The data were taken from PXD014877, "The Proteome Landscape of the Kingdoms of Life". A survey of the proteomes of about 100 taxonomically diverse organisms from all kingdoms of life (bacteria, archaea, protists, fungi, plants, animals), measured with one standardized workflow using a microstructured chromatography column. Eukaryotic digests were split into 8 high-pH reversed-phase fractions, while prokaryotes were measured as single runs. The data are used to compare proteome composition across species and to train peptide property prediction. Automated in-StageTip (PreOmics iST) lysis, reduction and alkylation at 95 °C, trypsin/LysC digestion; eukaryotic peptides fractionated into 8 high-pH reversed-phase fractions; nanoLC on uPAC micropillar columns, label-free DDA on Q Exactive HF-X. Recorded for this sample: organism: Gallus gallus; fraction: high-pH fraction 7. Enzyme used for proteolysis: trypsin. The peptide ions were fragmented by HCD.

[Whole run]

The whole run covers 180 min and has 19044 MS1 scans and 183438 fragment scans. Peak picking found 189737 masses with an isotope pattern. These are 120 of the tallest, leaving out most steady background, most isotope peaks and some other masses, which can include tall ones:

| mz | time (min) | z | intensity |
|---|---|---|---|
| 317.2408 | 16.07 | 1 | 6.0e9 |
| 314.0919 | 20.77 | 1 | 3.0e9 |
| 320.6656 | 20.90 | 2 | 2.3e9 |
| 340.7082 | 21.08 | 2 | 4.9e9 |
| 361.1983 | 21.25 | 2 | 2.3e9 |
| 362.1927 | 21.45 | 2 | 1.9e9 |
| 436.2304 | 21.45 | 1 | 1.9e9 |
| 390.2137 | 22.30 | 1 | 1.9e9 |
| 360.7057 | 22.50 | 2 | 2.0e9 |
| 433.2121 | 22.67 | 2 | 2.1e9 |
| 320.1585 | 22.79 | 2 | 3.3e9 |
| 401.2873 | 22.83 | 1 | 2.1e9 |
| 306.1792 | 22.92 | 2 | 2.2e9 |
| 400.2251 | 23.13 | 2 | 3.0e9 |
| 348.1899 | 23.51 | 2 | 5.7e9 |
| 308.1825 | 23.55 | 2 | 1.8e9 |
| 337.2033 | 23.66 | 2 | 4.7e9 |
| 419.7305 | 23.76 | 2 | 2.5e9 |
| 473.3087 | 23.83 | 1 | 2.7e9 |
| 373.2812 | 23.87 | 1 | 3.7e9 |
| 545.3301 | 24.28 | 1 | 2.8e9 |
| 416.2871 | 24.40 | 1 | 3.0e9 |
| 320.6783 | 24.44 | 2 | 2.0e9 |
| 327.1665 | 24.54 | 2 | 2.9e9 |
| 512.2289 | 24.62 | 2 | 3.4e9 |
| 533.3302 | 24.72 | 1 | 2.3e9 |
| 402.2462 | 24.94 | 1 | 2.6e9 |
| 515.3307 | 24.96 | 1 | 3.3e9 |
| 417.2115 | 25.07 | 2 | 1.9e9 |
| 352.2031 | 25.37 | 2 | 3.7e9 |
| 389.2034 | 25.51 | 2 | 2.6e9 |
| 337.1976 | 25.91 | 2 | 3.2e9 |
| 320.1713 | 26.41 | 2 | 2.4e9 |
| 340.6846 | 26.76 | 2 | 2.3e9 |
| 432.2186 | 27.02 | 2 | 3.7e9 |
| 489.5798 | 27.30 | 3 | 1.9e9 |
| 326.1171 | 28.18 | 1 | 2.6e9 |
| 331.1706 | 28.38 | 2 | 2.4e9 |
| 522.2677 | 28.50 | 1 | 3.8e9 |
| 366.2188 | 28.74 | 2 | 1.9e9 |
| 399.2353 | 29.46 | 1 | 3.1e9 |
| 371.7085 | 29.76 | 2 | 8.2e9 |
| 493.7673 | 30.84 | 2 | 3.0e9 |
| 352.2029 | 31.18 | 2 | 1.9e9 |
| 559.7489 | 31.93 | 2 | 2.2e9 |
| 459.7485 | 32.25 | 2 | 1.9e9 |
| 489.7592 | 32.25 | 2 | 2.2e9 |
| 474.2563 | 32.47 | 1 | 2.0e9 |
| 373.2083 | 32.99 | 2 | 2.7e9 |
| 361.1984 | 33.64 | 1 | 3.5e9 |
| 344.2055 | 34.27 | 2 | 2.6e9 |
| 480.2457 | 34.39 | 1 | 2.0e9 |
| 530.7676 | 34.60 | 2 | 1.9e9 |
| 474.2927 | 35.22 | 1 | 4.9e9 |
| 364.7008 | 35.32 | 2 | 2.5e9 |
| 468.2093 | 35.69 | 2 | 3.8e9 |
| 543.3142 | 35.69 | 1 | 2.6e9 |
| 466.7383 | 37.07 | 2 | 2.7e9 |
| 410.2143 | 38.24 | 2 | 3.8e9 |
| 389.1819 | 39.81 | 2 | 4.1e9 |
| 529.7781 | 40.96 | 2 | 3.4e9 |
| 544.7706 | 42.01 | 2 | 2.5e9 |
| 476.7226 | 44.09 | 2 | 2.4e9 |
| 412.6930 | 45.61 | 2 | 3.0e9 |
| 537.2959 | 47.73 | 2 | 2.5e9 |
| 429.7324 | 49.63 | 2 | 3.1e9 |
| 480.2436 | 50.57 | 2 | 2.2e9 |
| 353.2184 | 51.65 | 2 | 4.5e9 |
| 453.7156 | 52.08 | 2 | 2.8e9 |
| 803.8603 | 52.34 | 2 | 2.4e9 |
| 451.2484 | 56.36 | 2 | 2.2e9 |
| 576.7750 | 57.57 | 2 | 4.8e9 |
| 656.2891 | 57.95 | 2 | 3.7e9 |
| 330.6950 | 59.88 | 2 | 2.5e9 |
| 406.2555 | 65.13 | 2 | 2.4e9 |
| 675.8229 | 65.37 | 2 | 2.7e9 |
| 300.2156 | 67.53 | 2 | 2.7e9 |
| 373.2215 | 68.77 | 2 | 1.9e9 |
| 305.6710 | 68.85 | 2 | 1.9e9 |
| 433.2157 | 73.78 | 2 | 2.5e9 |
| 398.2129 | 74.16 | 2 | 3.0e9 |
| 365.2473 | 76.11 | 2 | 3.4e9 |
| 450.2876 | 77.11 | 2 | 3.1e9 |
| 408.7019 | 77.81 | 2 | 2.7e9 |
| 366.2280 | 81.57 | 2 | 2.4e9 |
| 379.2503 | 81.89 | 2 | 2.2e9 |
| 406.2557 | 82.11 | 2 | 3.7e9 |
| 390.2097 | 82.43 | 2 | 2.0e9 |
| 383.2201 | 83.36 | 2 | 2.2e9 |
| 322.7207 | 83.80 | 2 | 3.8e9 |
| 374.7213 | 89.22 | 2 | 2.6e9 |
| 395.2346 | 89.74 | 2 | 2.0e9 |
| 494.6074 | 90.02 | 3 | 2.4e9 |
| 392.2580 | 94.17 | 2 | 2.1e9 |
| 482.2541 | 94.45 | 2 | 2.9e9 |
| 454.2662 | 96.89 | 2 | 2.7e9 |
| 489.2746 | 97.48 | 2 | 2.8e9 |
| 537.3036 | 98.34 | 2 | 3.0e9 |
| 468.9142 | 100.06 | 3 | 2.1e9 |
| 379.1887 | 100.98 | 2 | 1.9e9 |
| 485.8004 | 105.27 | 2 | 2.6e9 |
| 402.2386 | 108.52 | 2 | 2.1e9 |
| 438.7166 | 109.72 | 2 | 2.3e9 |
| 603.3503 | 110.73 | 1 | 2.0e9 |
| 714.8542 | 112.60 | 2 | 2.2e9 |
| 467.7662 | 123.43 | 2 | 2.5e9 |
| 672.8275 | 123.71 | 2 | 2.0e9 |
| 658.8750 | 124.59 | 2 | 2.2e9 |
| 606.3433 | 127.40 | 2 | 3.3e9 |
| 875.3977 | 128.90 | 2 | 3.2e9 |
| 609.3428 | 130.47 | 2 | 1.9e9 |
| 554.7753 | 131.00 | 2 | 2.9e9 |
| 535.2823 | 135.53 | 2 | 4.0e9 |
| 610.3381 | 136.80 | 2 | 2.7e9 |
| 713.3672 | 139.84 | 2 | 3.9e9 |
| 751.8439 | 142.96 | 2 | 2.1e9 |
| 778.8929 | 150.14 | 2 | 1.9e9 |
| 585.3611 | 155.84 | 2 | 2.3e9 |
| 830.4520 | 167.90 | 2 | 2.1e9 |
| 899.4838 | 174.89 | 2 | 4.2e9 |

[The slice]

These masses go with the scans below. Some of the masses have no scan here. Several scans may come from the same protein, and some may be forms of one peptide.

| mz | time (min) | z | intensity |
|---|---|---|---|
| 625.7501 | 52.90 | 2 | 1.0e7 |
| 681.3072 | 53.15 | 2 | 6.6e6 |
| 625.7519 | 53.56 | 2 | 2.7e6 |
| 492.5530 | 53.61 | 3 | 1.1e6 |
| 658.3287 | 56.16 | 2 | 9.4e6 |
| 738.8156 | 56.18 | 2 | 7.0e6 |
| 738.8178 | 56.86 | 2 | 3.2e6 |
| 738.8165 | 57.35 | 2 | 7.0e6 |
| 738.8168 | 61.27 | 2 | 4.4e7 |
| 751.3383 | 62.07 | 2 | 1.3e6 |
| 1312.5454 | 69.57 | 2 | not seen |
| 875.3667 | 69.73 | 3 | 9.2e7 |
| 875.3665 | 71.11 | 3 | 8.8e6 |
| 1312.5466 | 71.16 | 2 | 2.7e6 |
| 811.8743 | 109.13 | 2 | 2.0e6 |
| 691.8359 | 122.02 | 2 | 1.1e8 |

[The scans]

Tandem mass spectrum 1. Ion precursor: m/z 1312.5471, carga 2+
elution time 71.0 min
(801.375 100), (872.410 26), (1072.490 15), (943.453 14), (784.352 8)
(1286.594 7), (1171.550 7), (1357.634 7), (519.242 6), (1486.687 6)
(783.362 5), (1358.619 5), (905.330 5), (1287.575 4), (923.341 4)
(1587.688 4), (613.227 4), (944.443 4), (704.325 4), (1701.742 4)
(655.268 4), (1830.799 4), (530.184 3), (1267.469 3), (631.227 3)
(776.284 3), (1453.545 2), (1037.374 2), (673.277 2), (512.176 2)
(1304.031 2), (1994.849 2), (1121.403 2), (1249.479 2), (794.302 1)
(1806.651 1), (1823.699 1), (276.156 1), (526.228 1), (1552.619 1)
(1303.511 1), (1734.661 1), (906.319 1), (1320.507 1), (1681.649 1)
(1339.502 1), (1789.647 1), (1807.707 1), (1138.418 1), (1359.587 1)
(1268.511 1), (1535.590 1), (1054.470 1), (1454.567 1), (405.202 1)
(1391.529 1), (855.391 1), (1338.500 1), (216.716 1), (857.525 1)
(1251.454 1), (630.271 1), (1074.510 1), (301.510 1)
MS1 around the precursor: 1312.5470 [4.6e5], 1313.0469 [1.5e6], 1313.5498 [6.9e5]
Possible peptides:
1) GGDGGGETYENTEADVEAAPGQNEEK | 99%
Fragment annotation:
276.156  y2+
405.202  y3+
519.242  y4+
704.325  y6+
801.375  y7+
872.410  y8+
943.453  y9+
1072.490  y10+
1171.550  y11+
1286.594  y12+
1357.634  y13+
1486.687  y14+
1587.688  y15+
1701.742  y16+
1830.799  y17+
530.184  b7+
631.227  b8+
794.302  b9+
923.341  b10+
1037.374  b11+
1138.418  b12+
1267.469  b13+
1338.500  b14+
1453.545  b15+
1552.619  b16+
1681.649  b17+
1823.699  b19+
630.271  y5-NH3+
783.362  y7-H2O+
784.352  y7-NH3+
855.391  y8-NH3+
1054.470  y10-H2O+
512.176  b7-H2O+
613.227  b8-H2O+
776.284  b9-H2O+
905.330  b10-H2O+
1121.403  b12-NH3+
1249.479  b13-H2O+
1320.507  b14-H2O+
1535.590  b16-NH3+
1734.661  b18-H2O+
1304.031  parent-NH3++
526.228  internal PGQNE
655.268  internal PGQNEE
1339.502  b14+ iso1

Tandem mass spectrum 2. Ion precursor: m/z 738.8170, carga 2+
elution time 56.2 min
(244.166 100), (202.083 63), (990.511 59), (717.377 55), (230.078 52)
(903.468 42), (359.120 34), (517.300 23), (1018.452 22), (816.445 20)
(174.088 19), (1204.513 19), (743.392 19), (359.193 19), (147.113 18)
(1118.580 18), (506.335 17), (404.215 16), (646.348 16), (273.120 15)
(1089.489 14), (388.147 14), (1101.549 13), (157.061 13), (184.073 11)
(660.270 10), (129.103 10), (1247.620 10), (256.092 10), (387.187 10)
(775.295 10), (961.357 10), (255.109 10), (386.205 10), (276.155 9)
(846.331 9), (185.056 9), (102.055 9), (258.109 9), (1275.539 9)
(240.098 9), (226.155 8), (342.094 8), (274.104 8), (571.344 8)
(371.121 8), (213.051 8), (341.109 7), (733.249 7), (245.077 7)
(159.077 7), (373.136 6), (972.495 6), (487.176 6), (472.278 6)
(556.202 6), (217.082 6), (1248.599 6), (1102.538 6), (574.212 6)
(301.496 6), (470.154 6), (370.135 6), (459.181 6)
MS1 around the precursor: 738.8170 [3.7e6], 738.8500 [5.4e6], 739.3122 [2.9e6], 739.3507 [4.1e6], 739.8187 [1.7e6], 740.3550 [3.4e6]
Possible peptides:
1) NSADAN(deam)C(cam)GDVIDPK | 99%
Fragment annotation:
147.113  y1+
244.166  y2+
359.193  y3+
472.278  y4+
571.344  y5+
743.392  y7+
1018.452  y9+
1089.489  y10+
1204.513  y11+
202.083  b2+
273.120  b3+
388.147  b4+
459.181  b5+
574.212  b6+
129.103  y1-H2O+
226.155  y2-H2O+
184.073  b2-H2O+
185.056  b2-NH3+
255.109  b3-H2O+
256.092  b3-NH3+
370.135  b4-H2O+
371.121  b4-NH3+
556.202  b6-H2O+
174.088  a2+
159.077  internal SA
258.109  internal ADA
274.104  internal SAD
373.136  internal ADAN(deam)

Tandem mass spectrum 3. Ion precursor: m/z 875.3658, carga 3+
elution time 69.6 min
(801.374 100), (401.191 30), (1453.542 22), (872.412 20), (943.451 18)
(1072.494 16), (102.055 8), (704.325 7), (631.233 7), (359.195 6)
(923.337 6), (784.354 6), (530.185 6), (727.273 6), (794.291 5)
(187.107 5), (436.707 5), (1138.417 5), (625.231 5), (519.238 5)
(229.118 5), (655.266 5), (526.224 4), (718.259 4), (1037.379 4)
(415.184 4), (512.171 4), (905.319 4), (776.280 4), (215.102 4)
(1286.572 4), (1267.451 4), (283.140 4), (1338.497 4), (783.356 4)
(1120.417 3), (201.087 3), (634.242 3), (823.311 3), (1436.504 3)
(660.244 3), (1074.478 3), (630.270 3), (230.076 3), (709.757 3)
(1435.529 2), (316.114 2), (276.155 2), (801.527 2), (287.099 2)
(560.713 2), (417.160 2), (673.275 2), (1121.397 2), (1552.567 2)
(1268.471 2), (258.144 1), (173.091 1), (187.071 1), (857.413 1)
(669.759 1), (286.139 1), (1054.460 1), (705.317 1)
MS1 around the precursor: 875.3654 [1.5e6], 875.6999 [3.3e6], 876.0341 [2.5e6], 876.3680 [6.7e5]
The same neutral mass as scan 1, at another charge. Recurring here: scan 1's y2+, y4+, y6+, y7+, y8+, y9+, y10+ and y12+.
Possible peptides:
1) GGDGGGETYENTEADVEAAPGQNEEK | 99%
Fragment annotation:
276.155  y2+
519.238  y4+
704.325  y6+
801.374  y7+
401.191  y7++
872.412  y8+
436.707  y8++
943.451  y9+
1072.494  y10+
1286.572  y12+
230.076  b3+
287.099  b4+
530.185  b7+
631.233  b8+
794.291  b9+
923.337  b10+
1037.379  b11+
1138.417  b12+
1267.451  b13+
1338.497  b14+
1453.542  b15+
258.144  y2-H2O+
630.270  y5-NH3+
783.356  y7-H2O+
784.354  y7-NH3+
1054.460  y10-H2O+
512.171  b7-H2O+
776.280  b9-H2O+
905.319  b10-H2O+
1120.417  b12-H2O+
1121.397  b12-NH3+
1435.529  b15-H2O+
1436.504  b15-NH3+
173.091  internal EA-CO
187.071  internal GE
187.107  internal DV-CO
201.087  internal EA
215.102  internal DV
229.118  internal VE
283.140  internal PGQ
286.139  internal ADV
316.114  internal EAD
415.184  internal EADV
417.160  internal TEAD
526.224  internal PGQNE
655.266  internal PGQNEE
102.055  immonium E

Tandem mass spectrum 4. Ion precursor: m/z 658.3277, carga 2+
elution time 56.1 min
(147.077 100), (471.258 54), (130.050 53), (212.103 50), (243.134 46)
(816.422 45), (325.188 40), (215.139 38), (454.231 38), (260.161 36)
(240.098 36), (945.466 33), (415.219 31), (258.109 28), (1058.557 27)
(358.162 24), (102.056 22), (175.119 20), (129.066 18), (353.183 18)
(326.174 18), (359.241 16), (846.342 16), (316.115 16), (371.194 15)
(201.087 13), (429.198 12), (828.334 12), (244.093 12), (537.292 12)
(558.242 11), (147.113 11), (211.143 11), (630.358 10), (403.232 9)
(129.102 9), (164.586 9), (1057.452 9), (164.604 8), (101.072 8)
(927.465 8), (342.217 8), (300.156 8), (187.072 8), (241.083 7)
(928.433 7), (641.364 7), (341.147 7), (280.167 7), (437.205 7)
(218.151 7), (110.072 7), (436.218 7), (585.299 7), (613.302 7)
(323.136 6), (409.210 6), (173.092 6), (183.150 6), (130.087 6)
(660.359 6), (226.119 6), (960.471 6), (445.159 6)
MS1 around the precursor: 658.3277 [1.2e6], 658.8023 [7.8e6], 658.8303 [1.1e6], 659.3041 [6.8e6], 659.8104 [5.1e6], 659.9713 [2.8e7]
Possible peptides:
1) EQLEGENLNAAK | 99%
Fragment annotation:
147.113  y1+
218.151  y2+
403.232  y4+
630.358  y6+
816.422  y8+
945.466  y9+
1058.557  y10+
258.109  b2+
371.194  b3+
129.102  y1-H2O+
130.087  y1-NH3+
928.433  y9-NH3+
585.299  y11-NH3++
240.098  b2-H2O+
241.083  b2-NH3+
353.183  b3-H2O+
102.056  a1+
300.156  internal LEG
316.115  internal EGE
429.198  internal LEGE
101.072  immonium Q

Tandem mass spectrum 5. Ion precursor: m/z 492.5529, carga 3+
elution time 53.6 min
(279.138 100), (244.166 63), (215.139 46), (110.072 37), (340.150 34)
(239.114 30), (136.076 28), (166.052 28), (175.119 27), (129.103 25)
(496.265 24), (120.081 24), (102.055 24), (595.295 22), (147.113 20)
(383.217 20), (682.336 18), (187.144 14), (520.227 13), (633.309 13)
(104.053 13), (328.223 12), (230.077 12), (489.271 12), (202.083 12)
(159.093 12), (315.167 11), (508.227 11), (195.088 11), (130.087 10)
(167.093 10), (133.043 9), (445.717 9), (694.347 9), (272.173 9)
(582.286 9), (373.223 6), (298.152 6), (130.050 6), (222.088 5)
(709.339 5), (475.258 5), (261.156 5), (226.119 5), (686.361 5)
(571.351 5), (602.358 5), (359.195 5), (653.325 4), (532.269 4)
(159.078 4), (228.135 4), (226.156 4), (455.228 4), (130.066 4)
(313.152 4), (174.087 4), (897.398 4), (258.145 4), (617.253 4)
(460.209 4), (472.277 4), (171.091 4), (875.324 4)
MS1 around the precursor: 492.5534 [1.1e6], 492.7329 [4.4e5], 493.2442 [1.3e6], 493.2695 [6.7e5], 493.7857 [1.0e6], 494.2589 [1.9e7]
Against scan 2, the neutral mass is about 0.98 Da lighter. Shared peaks include that scan's b2+, y1+, y2+, y3+, y4+ and y5+.
Possible peptides:
1) NSADANC(cam)GDVIDPK | 90%
Fragment annotation:
147.113  y1+
244.166  y2+
359.195  y3+
472.277  y4+
571.351  y5+
202.083  b2+
129.103  y1-H2O+
130.087  y1-NH3+
226.156  y2-H2O+
174.087  a2+
133.043  immonium C(cam)

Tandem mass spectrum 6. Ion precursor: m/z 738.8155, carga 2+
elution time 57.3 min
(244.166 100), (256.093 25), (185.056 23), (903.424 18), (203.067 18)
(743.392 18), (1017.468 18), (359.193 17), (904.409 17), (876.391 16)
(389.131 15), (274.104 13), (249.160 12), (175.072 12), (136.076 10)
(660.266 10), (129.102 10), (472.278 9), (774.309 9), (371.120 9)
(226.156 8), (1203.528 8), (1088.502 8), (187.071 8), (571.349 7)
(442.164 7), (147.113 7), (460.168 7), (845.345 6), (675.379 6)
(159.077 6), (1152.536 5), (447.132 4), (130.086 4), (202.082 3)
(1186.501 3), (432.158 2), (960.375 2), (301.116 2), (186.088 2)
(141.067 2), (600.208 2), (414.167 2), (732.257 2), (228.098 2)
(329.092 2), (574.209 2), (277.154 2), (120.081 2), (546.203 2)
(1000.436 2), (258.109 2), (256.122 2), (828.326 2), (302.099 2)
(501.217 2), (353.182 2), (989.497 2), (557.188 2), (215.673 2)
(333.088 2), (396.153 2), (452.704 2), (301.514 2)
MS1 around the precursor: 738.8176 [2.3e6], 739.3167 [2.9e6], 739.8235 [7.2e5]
The same precursor as scan 2. A modification may sit on another residue here, which would move the fragments between the two sites. Recurring here: scan 2's b6+, y1+, y2+, y3+, y4+, y5+ and y7+.
Possible peptides:
1) N(deam)SADANC(cam)GDVIDPK | 99%
Fragment annotation:
147.113  y1+
244.166  y2+
359.193  y3+
472.278  y4+
571.349  y5+
743.392  y7+
903.424  y8+
1017.468  y9+
1088.502  y10+
1203.528  y11+
203.067  b2+
274.104  b3+
389.131  b4+
460.168  b5+
574.209  b6+
129.102  y1-H2O+
130.086  y1-NH3+
226.156  y2-H2O+
1000.436  y9-NH3+
1186.501  y11-NH3+
185.056  b2-H2O+
256.093  b3-H2O+
371.120  b4-H2O+
557.188  b6-NH3+
175.072  a2+
141.067  internal SA-H2O
159.077  internal SA
186.088  internal AN
187.071  internal AD
258.109  internal ADA
301.116  internal DAN
333.088  internal C(cam)GD
432.158  internal C(cam)GDV
447.132  internal NC(cam)GD

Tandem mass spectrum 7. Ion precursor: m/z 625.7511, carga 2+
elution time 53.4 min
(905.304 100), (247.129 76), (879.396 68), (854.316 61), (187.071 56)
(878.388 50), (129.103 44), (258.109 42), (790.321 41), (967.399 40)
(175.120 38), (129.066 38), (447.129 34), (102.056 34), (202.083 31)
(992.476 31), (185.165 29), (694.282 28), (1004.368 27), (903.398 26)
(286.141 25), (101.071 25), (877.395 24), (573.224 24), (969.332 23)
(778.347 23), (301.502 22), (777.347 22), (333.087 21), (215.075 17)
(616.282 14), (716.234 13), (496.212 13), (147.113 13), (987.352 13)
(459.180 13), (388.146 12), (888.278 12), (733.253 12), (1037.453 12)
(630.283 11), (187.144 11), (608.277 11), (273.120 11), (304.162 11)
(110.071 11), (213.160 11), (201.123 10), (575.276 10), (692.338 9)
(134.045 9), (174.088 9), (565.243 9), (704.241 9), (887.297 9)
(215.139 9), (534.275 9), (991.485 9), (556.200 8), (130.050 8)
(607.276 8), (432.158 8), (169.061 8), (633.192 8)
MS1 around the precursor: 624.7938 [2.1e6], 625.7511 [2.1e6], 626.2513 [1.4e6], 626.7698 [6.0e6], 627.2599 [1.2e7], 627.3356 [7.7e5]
Compared with scan 5, the neutral mass is about 225.15 Da lighter. Shared peaks include scan 5's b2+. Moved by the same mass: scan 5's y3+ to 134.045 (y1+ here), y4+ to 247.129 (y2+ here).
Possible peptides:
1) NSADANC(cam)GDVID | 99%
Fragment annotation:
134.045  y1+
247.129  y2+
202.083  b2+
273.120  b3+
388.146  b4+
459.180  b5+
573.224  b6+
733.253  b7+
905.304  b9+
1004.368  b10+
556.200  b6-NH3+
716.234  b7-NH3+
887.297  b9-H2O+
888.278  b9-NH3+
987.352  b10-NH3+
174.088  a2+
258.109  internal ADA
333.087  internal C(cam)GD
447.129  internal NC(cam)GD

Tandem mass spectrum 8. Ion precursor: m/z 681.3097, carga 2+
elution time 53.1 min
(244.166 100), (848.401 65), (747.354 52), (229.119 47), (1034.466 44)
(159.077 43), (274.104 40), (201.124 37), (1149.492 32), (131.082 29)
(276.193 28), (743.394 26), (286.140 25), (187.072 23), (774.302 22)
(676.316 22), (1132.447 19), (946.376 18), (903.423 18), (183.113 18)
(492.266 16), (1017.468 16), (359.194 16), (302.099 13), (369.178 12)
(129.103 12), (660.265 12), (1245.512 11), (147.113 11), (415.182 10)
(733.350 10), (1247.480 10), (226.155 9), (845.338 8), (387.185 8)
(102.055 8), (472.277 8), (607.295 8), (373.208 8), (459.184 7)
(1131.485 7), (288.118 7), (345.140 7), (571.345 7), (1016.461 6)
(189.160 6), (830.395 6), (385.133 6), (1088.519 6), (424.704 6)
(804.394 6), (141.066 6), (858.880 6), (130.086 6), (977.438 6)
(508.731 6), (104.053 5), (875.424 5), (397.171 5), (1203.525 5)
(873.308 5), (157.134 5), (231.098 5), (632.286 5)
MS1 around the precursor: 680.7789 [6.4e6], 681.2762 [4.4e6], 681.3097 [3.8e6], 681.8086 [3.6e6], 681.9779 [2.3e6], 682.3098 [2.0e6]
Relative to scan 5, this peptide measures about 114.03 Da lighter. The peaks in common include that scan's y1+, y2+, y3+, y4+ and y5+.
Possible peptides:
1) SADANC(cam)GDVIDPK | 90%
Fragment annotation:
147.113  y1+
244.166  y2+
359.194  y3+
472.277  y4+
571.345  y5+
743.394  y7+
903.423  y8+
1017.468  y9+
1203.525  y11+
159.077  b2+
274.104  b3+
345.140  b4+
459.184  b5+
129.103  y1-H2O+
130.086  y1-NH3+
226.155  y2-H2O+
141.066  b2-H2O+
873.308  b9-NH3+
131.082  a2+

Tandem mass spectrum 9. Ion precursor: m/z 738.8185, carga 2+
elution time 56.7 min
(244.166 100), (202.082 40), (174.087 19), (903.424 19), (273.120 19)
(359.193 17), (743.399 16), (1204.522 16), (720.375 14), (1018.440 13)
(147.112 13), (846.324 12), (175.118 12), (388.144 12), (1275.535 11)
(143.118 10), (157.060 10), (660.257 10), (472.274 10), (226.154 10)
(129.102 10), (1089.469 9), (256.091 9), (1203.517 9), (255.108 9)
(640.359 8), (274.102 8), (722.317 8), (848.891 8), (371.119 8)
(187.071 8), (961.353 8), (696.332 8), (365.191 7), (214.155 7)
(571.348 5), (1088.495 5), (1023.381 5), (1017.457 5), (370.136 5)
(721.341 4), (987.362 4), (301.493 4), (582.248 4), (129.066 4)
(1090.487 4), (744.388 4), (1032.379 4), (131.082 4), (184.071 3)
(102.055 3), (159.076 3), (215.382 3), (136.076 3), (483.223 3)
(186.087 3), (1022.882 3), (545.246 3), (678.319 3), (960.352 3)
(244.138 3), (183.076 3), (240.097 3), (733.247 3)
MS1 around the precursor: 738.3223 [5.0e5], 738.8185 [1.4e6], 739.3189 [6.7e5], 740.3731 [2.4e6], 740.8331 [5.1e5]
Same precursor as scan 2. The peaks in common include that scan's y2+, y3+, y4+, y5+, y7+, y9+, y10+ and y11+.
Possible peptides:
1) NSADAN(deam)C(cam)GDVIDPK | 98%
Fragment annotation:
147.112  y1+
244.166  y2+
359.193  y3+
472.274  y4+
571.348  y5+
743.399  y7+
903.424  y8+
1018.440  y9+
1089.469  y10+
545.246  y10++
1204.522  y11+
1275.535  y12+
202.082  b2+
273.120  b3+
388.144  b4+
129.102  y1-H2O+
226.154  y2-H2O+
184.071  b2-H2O+
255.108  b3-H2O+
256.091  b3-NH3+
370.136  b4-H2O+
371.119  b4-NH3+
987.362  b10-H2O+
174.087  a2+
131.082  internal SA-CO
159.076  internal SA
187.071  internal AD
274.102  internal SAD

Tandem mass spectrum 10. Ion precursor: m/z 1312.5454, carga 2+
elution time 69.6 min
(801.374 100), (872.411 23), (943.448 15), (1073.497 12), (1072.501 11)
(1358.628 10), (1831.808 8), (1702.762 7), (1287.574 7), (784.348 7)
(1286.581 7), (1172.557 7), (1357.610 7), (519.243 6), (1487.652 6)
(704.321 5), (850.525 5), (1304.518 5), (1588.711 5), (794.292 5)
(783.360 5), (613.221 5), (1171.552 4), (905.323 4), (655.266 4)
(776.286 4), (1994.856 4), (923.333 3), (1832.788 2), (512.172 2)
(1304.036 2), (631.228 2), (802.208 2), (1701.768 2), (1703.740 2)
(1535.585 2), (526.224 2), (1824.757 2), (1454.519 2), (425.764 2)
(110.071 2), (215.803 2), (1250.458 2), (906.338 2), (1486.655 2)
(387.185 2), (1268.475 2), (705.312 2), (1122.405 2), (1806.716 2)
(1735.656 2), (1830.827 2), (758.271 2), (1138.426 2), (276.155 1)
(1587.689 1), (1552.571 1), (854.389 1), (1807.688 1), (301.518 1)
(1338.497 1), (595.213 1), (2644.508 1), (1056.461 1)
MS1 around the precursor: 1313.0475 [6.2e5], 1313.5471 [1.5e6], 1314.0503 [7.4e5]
Same neutral mass as scan 3, in a different charge state and at about the same time. Recurring here: that scan's y2+, y4+, y6+, y7+, y8+, y9+, y10+ and y12+.
Possible peptides:
1) GGDGGGETYENTEADVEAAPGQNEEK | 99%
Fragment annotation:
276.155  y2+
519.243  y4+
704.321  y6+
801.374  y7+
872.411  y8+
943.448  y9+
1072.501  y10+
1171.552  y11+
1286.581  y12+
1357.610  y13+
1486.655  y14+
1587.689  y15+
1701.768  y16+
1830.827  y17+
631.228  b8+
794.292  b9+
923.333  b10+
1138.426  b12+
1338.497  b14+
387.185  y3-H2O+
783.360  y7-H2O+
784.348  y7-NH3+
854.389  y8-H2O+
512.172  b7-H2O+
613.221  b8-H2O+
776.286  b9-H2O+
905.323  b10-H2O+
1250.458  b13-NH3+
1535.585  b16-NH3+
1735.656  b18-NH3+
1806.716  b19-NH3+
1304.036  parent-NH3++
526.224  internal PGQNE
655.266  internal PGQNEE
1073.497  y10+ iso1
1287.574  y12+ iso1

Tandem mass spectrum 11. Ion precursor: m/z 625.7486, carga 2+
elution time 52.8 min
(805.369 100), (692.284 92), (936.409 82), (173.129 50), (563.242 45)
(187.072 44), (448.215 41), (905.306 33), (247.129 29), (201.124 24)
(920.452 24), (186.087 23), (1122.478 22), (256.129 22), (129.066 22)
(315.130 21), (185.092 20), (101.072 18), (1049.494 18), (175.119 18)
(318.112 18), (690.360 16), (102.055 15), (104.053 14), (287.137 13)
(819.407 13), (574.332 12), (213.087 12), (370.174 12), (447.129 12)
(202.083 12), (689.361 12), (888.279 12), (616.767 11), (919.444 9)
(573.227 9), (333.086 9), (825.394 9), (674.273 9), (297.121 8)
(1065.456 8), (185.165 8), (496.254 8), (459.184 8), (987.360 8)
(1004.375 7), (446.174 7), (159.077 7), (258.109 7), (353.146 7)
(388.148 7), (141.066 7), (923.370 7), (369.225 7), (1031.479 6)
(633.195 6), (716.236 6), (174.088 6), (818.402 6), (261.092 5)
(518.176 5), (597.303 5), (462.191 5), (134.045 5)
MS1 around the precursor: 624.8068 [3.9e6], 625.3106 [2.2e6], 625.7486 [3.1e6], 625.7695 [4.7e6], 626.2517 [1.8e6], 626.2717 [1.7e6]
Same precursor as scan 7. Recurring here: scan 7's b2+, b4+, b5+, b6+, b9+, b10+, y1+ and y2+.
Possible peptides:
1) NSADANC(cam)GDVID | 90%
Fragment annotation:
134.045  y1+
247.129  y2+
202.083  b2+
388.148  b4+
459.184  b5+
573.227  b6+
905.306  b9+
1004.375  b10+
716.236  b7-NH3+
888.279  b9-NH3+
174.088  a2+

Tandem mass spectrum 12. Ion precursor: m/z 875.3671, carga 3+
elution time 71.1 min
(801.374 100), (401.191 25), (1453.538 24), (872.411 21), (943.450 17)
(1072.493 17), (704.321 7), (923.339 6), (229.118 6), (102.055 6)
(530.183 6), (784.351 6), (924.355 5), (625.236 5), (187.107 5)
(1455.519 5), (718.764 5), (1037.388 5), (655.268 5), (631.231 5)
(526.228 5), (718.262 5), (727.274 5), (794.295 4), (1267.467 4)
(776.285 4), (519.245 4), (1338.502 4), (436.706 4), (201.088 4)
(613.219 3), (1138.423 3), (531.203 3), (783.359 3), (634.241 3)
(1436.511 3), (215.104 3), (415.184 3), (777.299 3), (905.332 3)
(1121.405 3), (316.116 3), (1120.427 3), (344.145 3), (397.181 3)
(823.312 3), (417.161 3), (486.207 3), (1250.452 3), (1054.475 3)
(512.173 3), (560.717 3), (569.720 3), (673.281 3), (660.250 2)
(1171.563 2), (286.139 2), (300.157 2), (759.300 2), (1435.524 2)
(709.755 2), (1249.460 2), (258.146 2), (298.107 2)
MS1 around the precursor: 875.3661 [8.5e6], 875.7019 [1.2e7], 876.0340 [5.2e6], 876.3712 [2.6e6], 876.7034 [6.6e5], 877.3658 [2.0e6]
The same neutral mass as scan 1, at another charge and at about the same time. Shared peaks include scan 1's b15+, y4+, y6+, y7+, y8+, y9+, y10+ and y11+.
Possible peptides:
1) GGDGGGETYENTEADVEAAPGQNEEK | 99%
Fragment annotation:
519.245  y4+
704.321  y6+
801.374  y7+
401.191  y7++
872.411  y8+
436.706  y8++
943.450  y9+
1072.493  y10+
1171.563  y11+
530.183  b7+
631.231  b8+
794.295  b9+
923.339  b10+
1037.388  b11+
1138.423  b12+
1267.467  b13+
1338.502  b14+
1453.538  b15+
258.146  y2-H2O+
783.359  y7-H2O+
784.351  y7-NH3+
1054.475  y10-H2O+
512.173  b7-H2O+
613.219  b8-H2O+
776.285  b9-H2O+
905.332  b10-H2O+
1120.427  b12-H2O+
1121.405  b12-NH3+
1249.460  b13-H2O+
1250.452  b13-NH3+
1435.524  b15-H2O+
1436.511  b15-NH3+
187.107  internal DV-CO
201.088  internal EA
215.104  internal DV
229.118  internal VE
286.139  internal ADV
300.157  internal VEA
316.116  internal EAD
344.145  internal DVE
397.181  internal PGQN
415.184  internal EADV
417.161  internal TEAD
526.228  internal PGQNE
655.268  internal PGQNEE
102.055  immonium E

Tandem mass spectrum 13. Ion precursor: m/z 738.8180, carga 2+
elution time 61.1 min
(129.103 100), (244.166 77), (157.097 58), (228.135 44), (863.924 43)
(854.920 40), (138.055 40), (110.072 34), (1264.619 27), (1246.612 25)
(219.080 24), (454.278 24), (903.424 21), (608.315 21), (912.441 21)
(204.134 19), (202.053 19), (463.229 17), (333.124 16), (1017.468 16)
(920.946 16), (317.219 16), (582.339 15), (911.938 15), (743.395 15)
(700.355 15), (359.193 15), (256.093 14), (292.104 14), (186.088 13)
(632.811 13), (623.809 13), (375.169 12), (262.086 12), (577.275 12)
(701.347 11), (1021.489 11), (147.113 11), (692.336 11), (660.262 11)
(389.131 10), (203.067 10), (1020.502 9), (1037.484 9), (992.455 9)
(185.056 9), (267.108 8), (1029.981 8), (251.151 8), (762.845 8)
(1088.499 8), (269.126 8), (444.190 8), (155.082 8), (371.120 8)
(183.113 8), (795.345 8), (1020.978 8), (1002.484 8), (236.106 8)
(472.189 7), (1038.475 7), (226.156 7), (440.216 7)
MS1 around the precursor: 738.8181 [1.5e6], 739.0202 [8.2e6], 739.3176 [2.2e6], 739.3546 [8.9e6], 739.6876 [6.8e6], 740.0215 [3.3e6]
Same precursor as scan 9, but 4 min later. A modification may sit on another residue here, which would move the fragments between the two sites. Recurring here: scan 9's y1+, y2+, y3+, y7+ and y8+.
Possible peptides:
1) N(deam)SADANC(cam)GDVIDPK | 99%
Fragment annotation:
147.113  y1+
244.166  y2+
359.193  y3+
743.395  y7+
903.424  y8+
1017.468  y9+
1088.499  y10+
203.067  b2+
389.131  b4+
129.103  y1-H2O+
226.156  y2-H2O+
185.056  b2-H2O+
256.093  b3-H2O+
371.120  b4-H2O+

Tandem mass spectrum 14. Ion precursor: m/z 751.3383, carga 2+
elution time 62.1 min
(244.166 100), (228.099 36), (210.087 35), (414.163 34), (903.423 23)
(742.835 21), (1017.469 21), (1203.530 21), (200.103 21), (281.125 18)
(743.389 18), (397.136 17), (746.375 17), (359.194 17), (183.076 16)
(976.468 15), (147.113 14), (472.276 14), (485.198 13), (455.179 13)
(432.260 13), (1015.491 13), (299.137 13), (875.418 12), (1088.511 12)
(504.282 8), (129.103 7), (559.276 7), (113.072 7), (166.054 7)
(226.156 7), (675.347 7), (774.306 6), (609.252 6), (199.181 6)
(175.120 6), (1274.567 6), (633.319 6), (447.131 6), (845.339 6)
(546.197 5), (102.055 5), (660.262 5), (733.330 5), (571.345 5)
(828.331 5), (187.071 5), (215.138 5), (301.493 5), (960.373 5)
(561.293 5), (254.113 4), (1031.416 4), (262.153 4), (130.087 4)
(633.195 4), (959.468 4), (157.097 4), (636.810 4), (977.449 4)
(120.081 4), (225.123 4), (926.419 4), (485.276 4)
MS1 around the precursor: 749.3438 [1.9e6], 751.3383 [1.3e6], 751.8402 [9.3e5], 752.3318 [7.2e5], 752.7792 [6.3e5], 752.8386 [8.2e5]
Compared with scan 5, the neutral mass is about 26.03 Da heavier. The peaks in common include that scan's y1+, y2+, y3+, y4+ and y5+.
Possible peptides:
1) (+26)-NSADANC(cam)GDVIDPK | 90%
Fragment annotation:
147.113  y1+
244.166  y2+
359.194  y3+
472.276  y4+
571.345  y5+
743.389  y7+
903.423  y8+
1017.469  y9+
1088.511  y10+
1203.530  y11+
1274.567  y12+
228.099  b2+
299.137  b3+
414.163  b4+
485.198  b5+
129.103  y1-H2O+
130.087  y1-NH3+
226.156  y2-H2O+
210.087  b2-H2O+
281.125  b3-H2O+
397.136  b4-NH3+
113.072  a1+
200.103  a2+
187.071  internal AD
447.131  internal NC(cam)GD

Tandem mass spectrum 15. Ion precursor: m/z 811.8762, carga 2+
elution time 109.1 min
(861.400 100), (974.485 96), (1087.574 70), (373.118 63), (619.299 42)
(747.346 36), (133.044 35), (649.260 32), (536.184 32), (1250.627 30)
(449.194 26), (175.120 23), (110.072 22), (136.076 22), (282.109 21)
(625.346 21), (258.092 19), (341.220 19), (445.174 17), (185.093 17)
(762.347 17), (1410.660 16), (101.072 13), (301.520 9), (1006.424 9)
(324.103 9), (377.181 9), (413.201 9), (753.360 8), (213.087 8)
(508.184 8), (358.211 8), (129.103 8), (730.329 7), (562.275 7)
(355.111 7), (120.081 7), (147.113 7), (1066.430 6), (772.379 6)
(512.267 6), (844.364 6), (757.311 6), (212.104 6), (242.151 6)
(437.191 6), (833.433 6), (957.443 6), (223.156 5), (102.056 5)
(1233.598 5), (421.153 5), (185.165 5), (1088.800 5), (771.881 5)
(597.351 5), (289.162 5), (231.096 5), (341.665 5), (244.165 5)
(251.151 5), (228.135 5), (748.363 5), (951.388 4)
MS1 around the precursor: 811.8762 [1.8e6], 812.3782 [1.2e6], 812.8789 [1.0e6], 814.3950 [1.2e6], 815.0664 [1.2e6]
Possible peptides:
1) DPC(cam)YLLNQGIC(cam)NR | 99%
Fragment annotation:
175.120  y1+
289.162  y2+
449.194  y3+
562.275  y4+
619.299  y5+
747.346  y6+
861.400  y7+
974.485  y8+
1087.574  y9+
1250.627  y10+
1410.660  y11+
213.087  b2+
373.118  b3+
536.184  b4+
649.260  b5+
762.347  b6+
730.329  y6-NH3+
844.364  y7-NH3+
957.443  y8-NH3+
1233.598  y10-NH3+
355.111  b3-H2O+
185.093  a2+
508.184  a4+
228.135  internal LN
258.092  internal PC(cam)
324.103  internal C(cam)Y
341.220  internal LLN
421.153  internal PC(cam)Y
101.072  immonium Q
133.044  immonium C(cam)
136.076  immonium Y

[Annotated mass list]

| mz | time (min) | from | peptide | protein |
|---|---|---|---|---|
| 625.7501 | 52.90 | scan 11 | NSADANC(cam)GDVID | HN1 |
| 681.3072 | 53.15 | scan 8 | SADANC(cam)GDVIDPK | HN1 |
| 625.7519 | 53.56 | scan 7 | NSADANC(cam)GDVID | HN1 |
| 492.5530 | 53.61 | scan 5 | NSADANC(cam)GDVIDPK | HN1 |
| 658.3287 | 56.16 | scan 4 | EQLEGENLNAAK | TSC22 domain family member 3 (A0A8V0YP46) |
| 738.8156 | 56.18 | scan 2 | NSADAN(deam)C(cam)GDVIDPK | HN1 |
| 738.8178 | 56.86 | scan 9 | NSADAN(deam)C(cam)GDVIDPK | HN1 |
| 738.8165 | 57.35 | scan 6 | N(deam)SADANC(cam)GDVIDPK | HN1 |
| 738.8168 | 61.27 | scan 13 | N(deam)SADANC(cam)GDVIDPK | HN1 |
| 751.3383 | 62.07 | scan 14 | (+26)-NSADANC(cam)GDVIDPK | HN1 |
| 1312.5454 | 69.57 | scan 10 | GGDGGGETYENTEADVEAAPGQNEEK | HN1 |
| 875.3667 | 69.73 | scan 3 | GGDGGGETYENTEADVEAAPGQNEEK | HN1 |
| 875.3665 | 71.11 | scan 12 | GGDGGGETYENTEADVEAAPGQNEEK | HN1 |
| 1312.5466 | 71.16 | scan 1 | GGDGGGETYENTEADVEAAPGQNEEK | HN1 |
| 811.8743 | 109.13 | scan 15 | DPC(cam)YLLNQGIC(cam)NR | TSC22 domain family member 3 (A0A8V0YP46) |
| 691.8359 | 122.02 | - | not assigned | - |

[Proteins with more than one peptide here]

- Scans 1, 2, 3, 5, 6, 7, 8, 9, 10, 11, 12, 13 and 14: 4 peptides of Hematological and neurological expressed 1 (HN1, A0A1L1RUW4). These scans cover residues 90-129 of its 161 residues.
- Scans 4 and 15: 2 peptides of TSC22 domain family member 3 (A0A8V0YP46). These scans cover residues 48-59 and 75-87 of its 273 residues.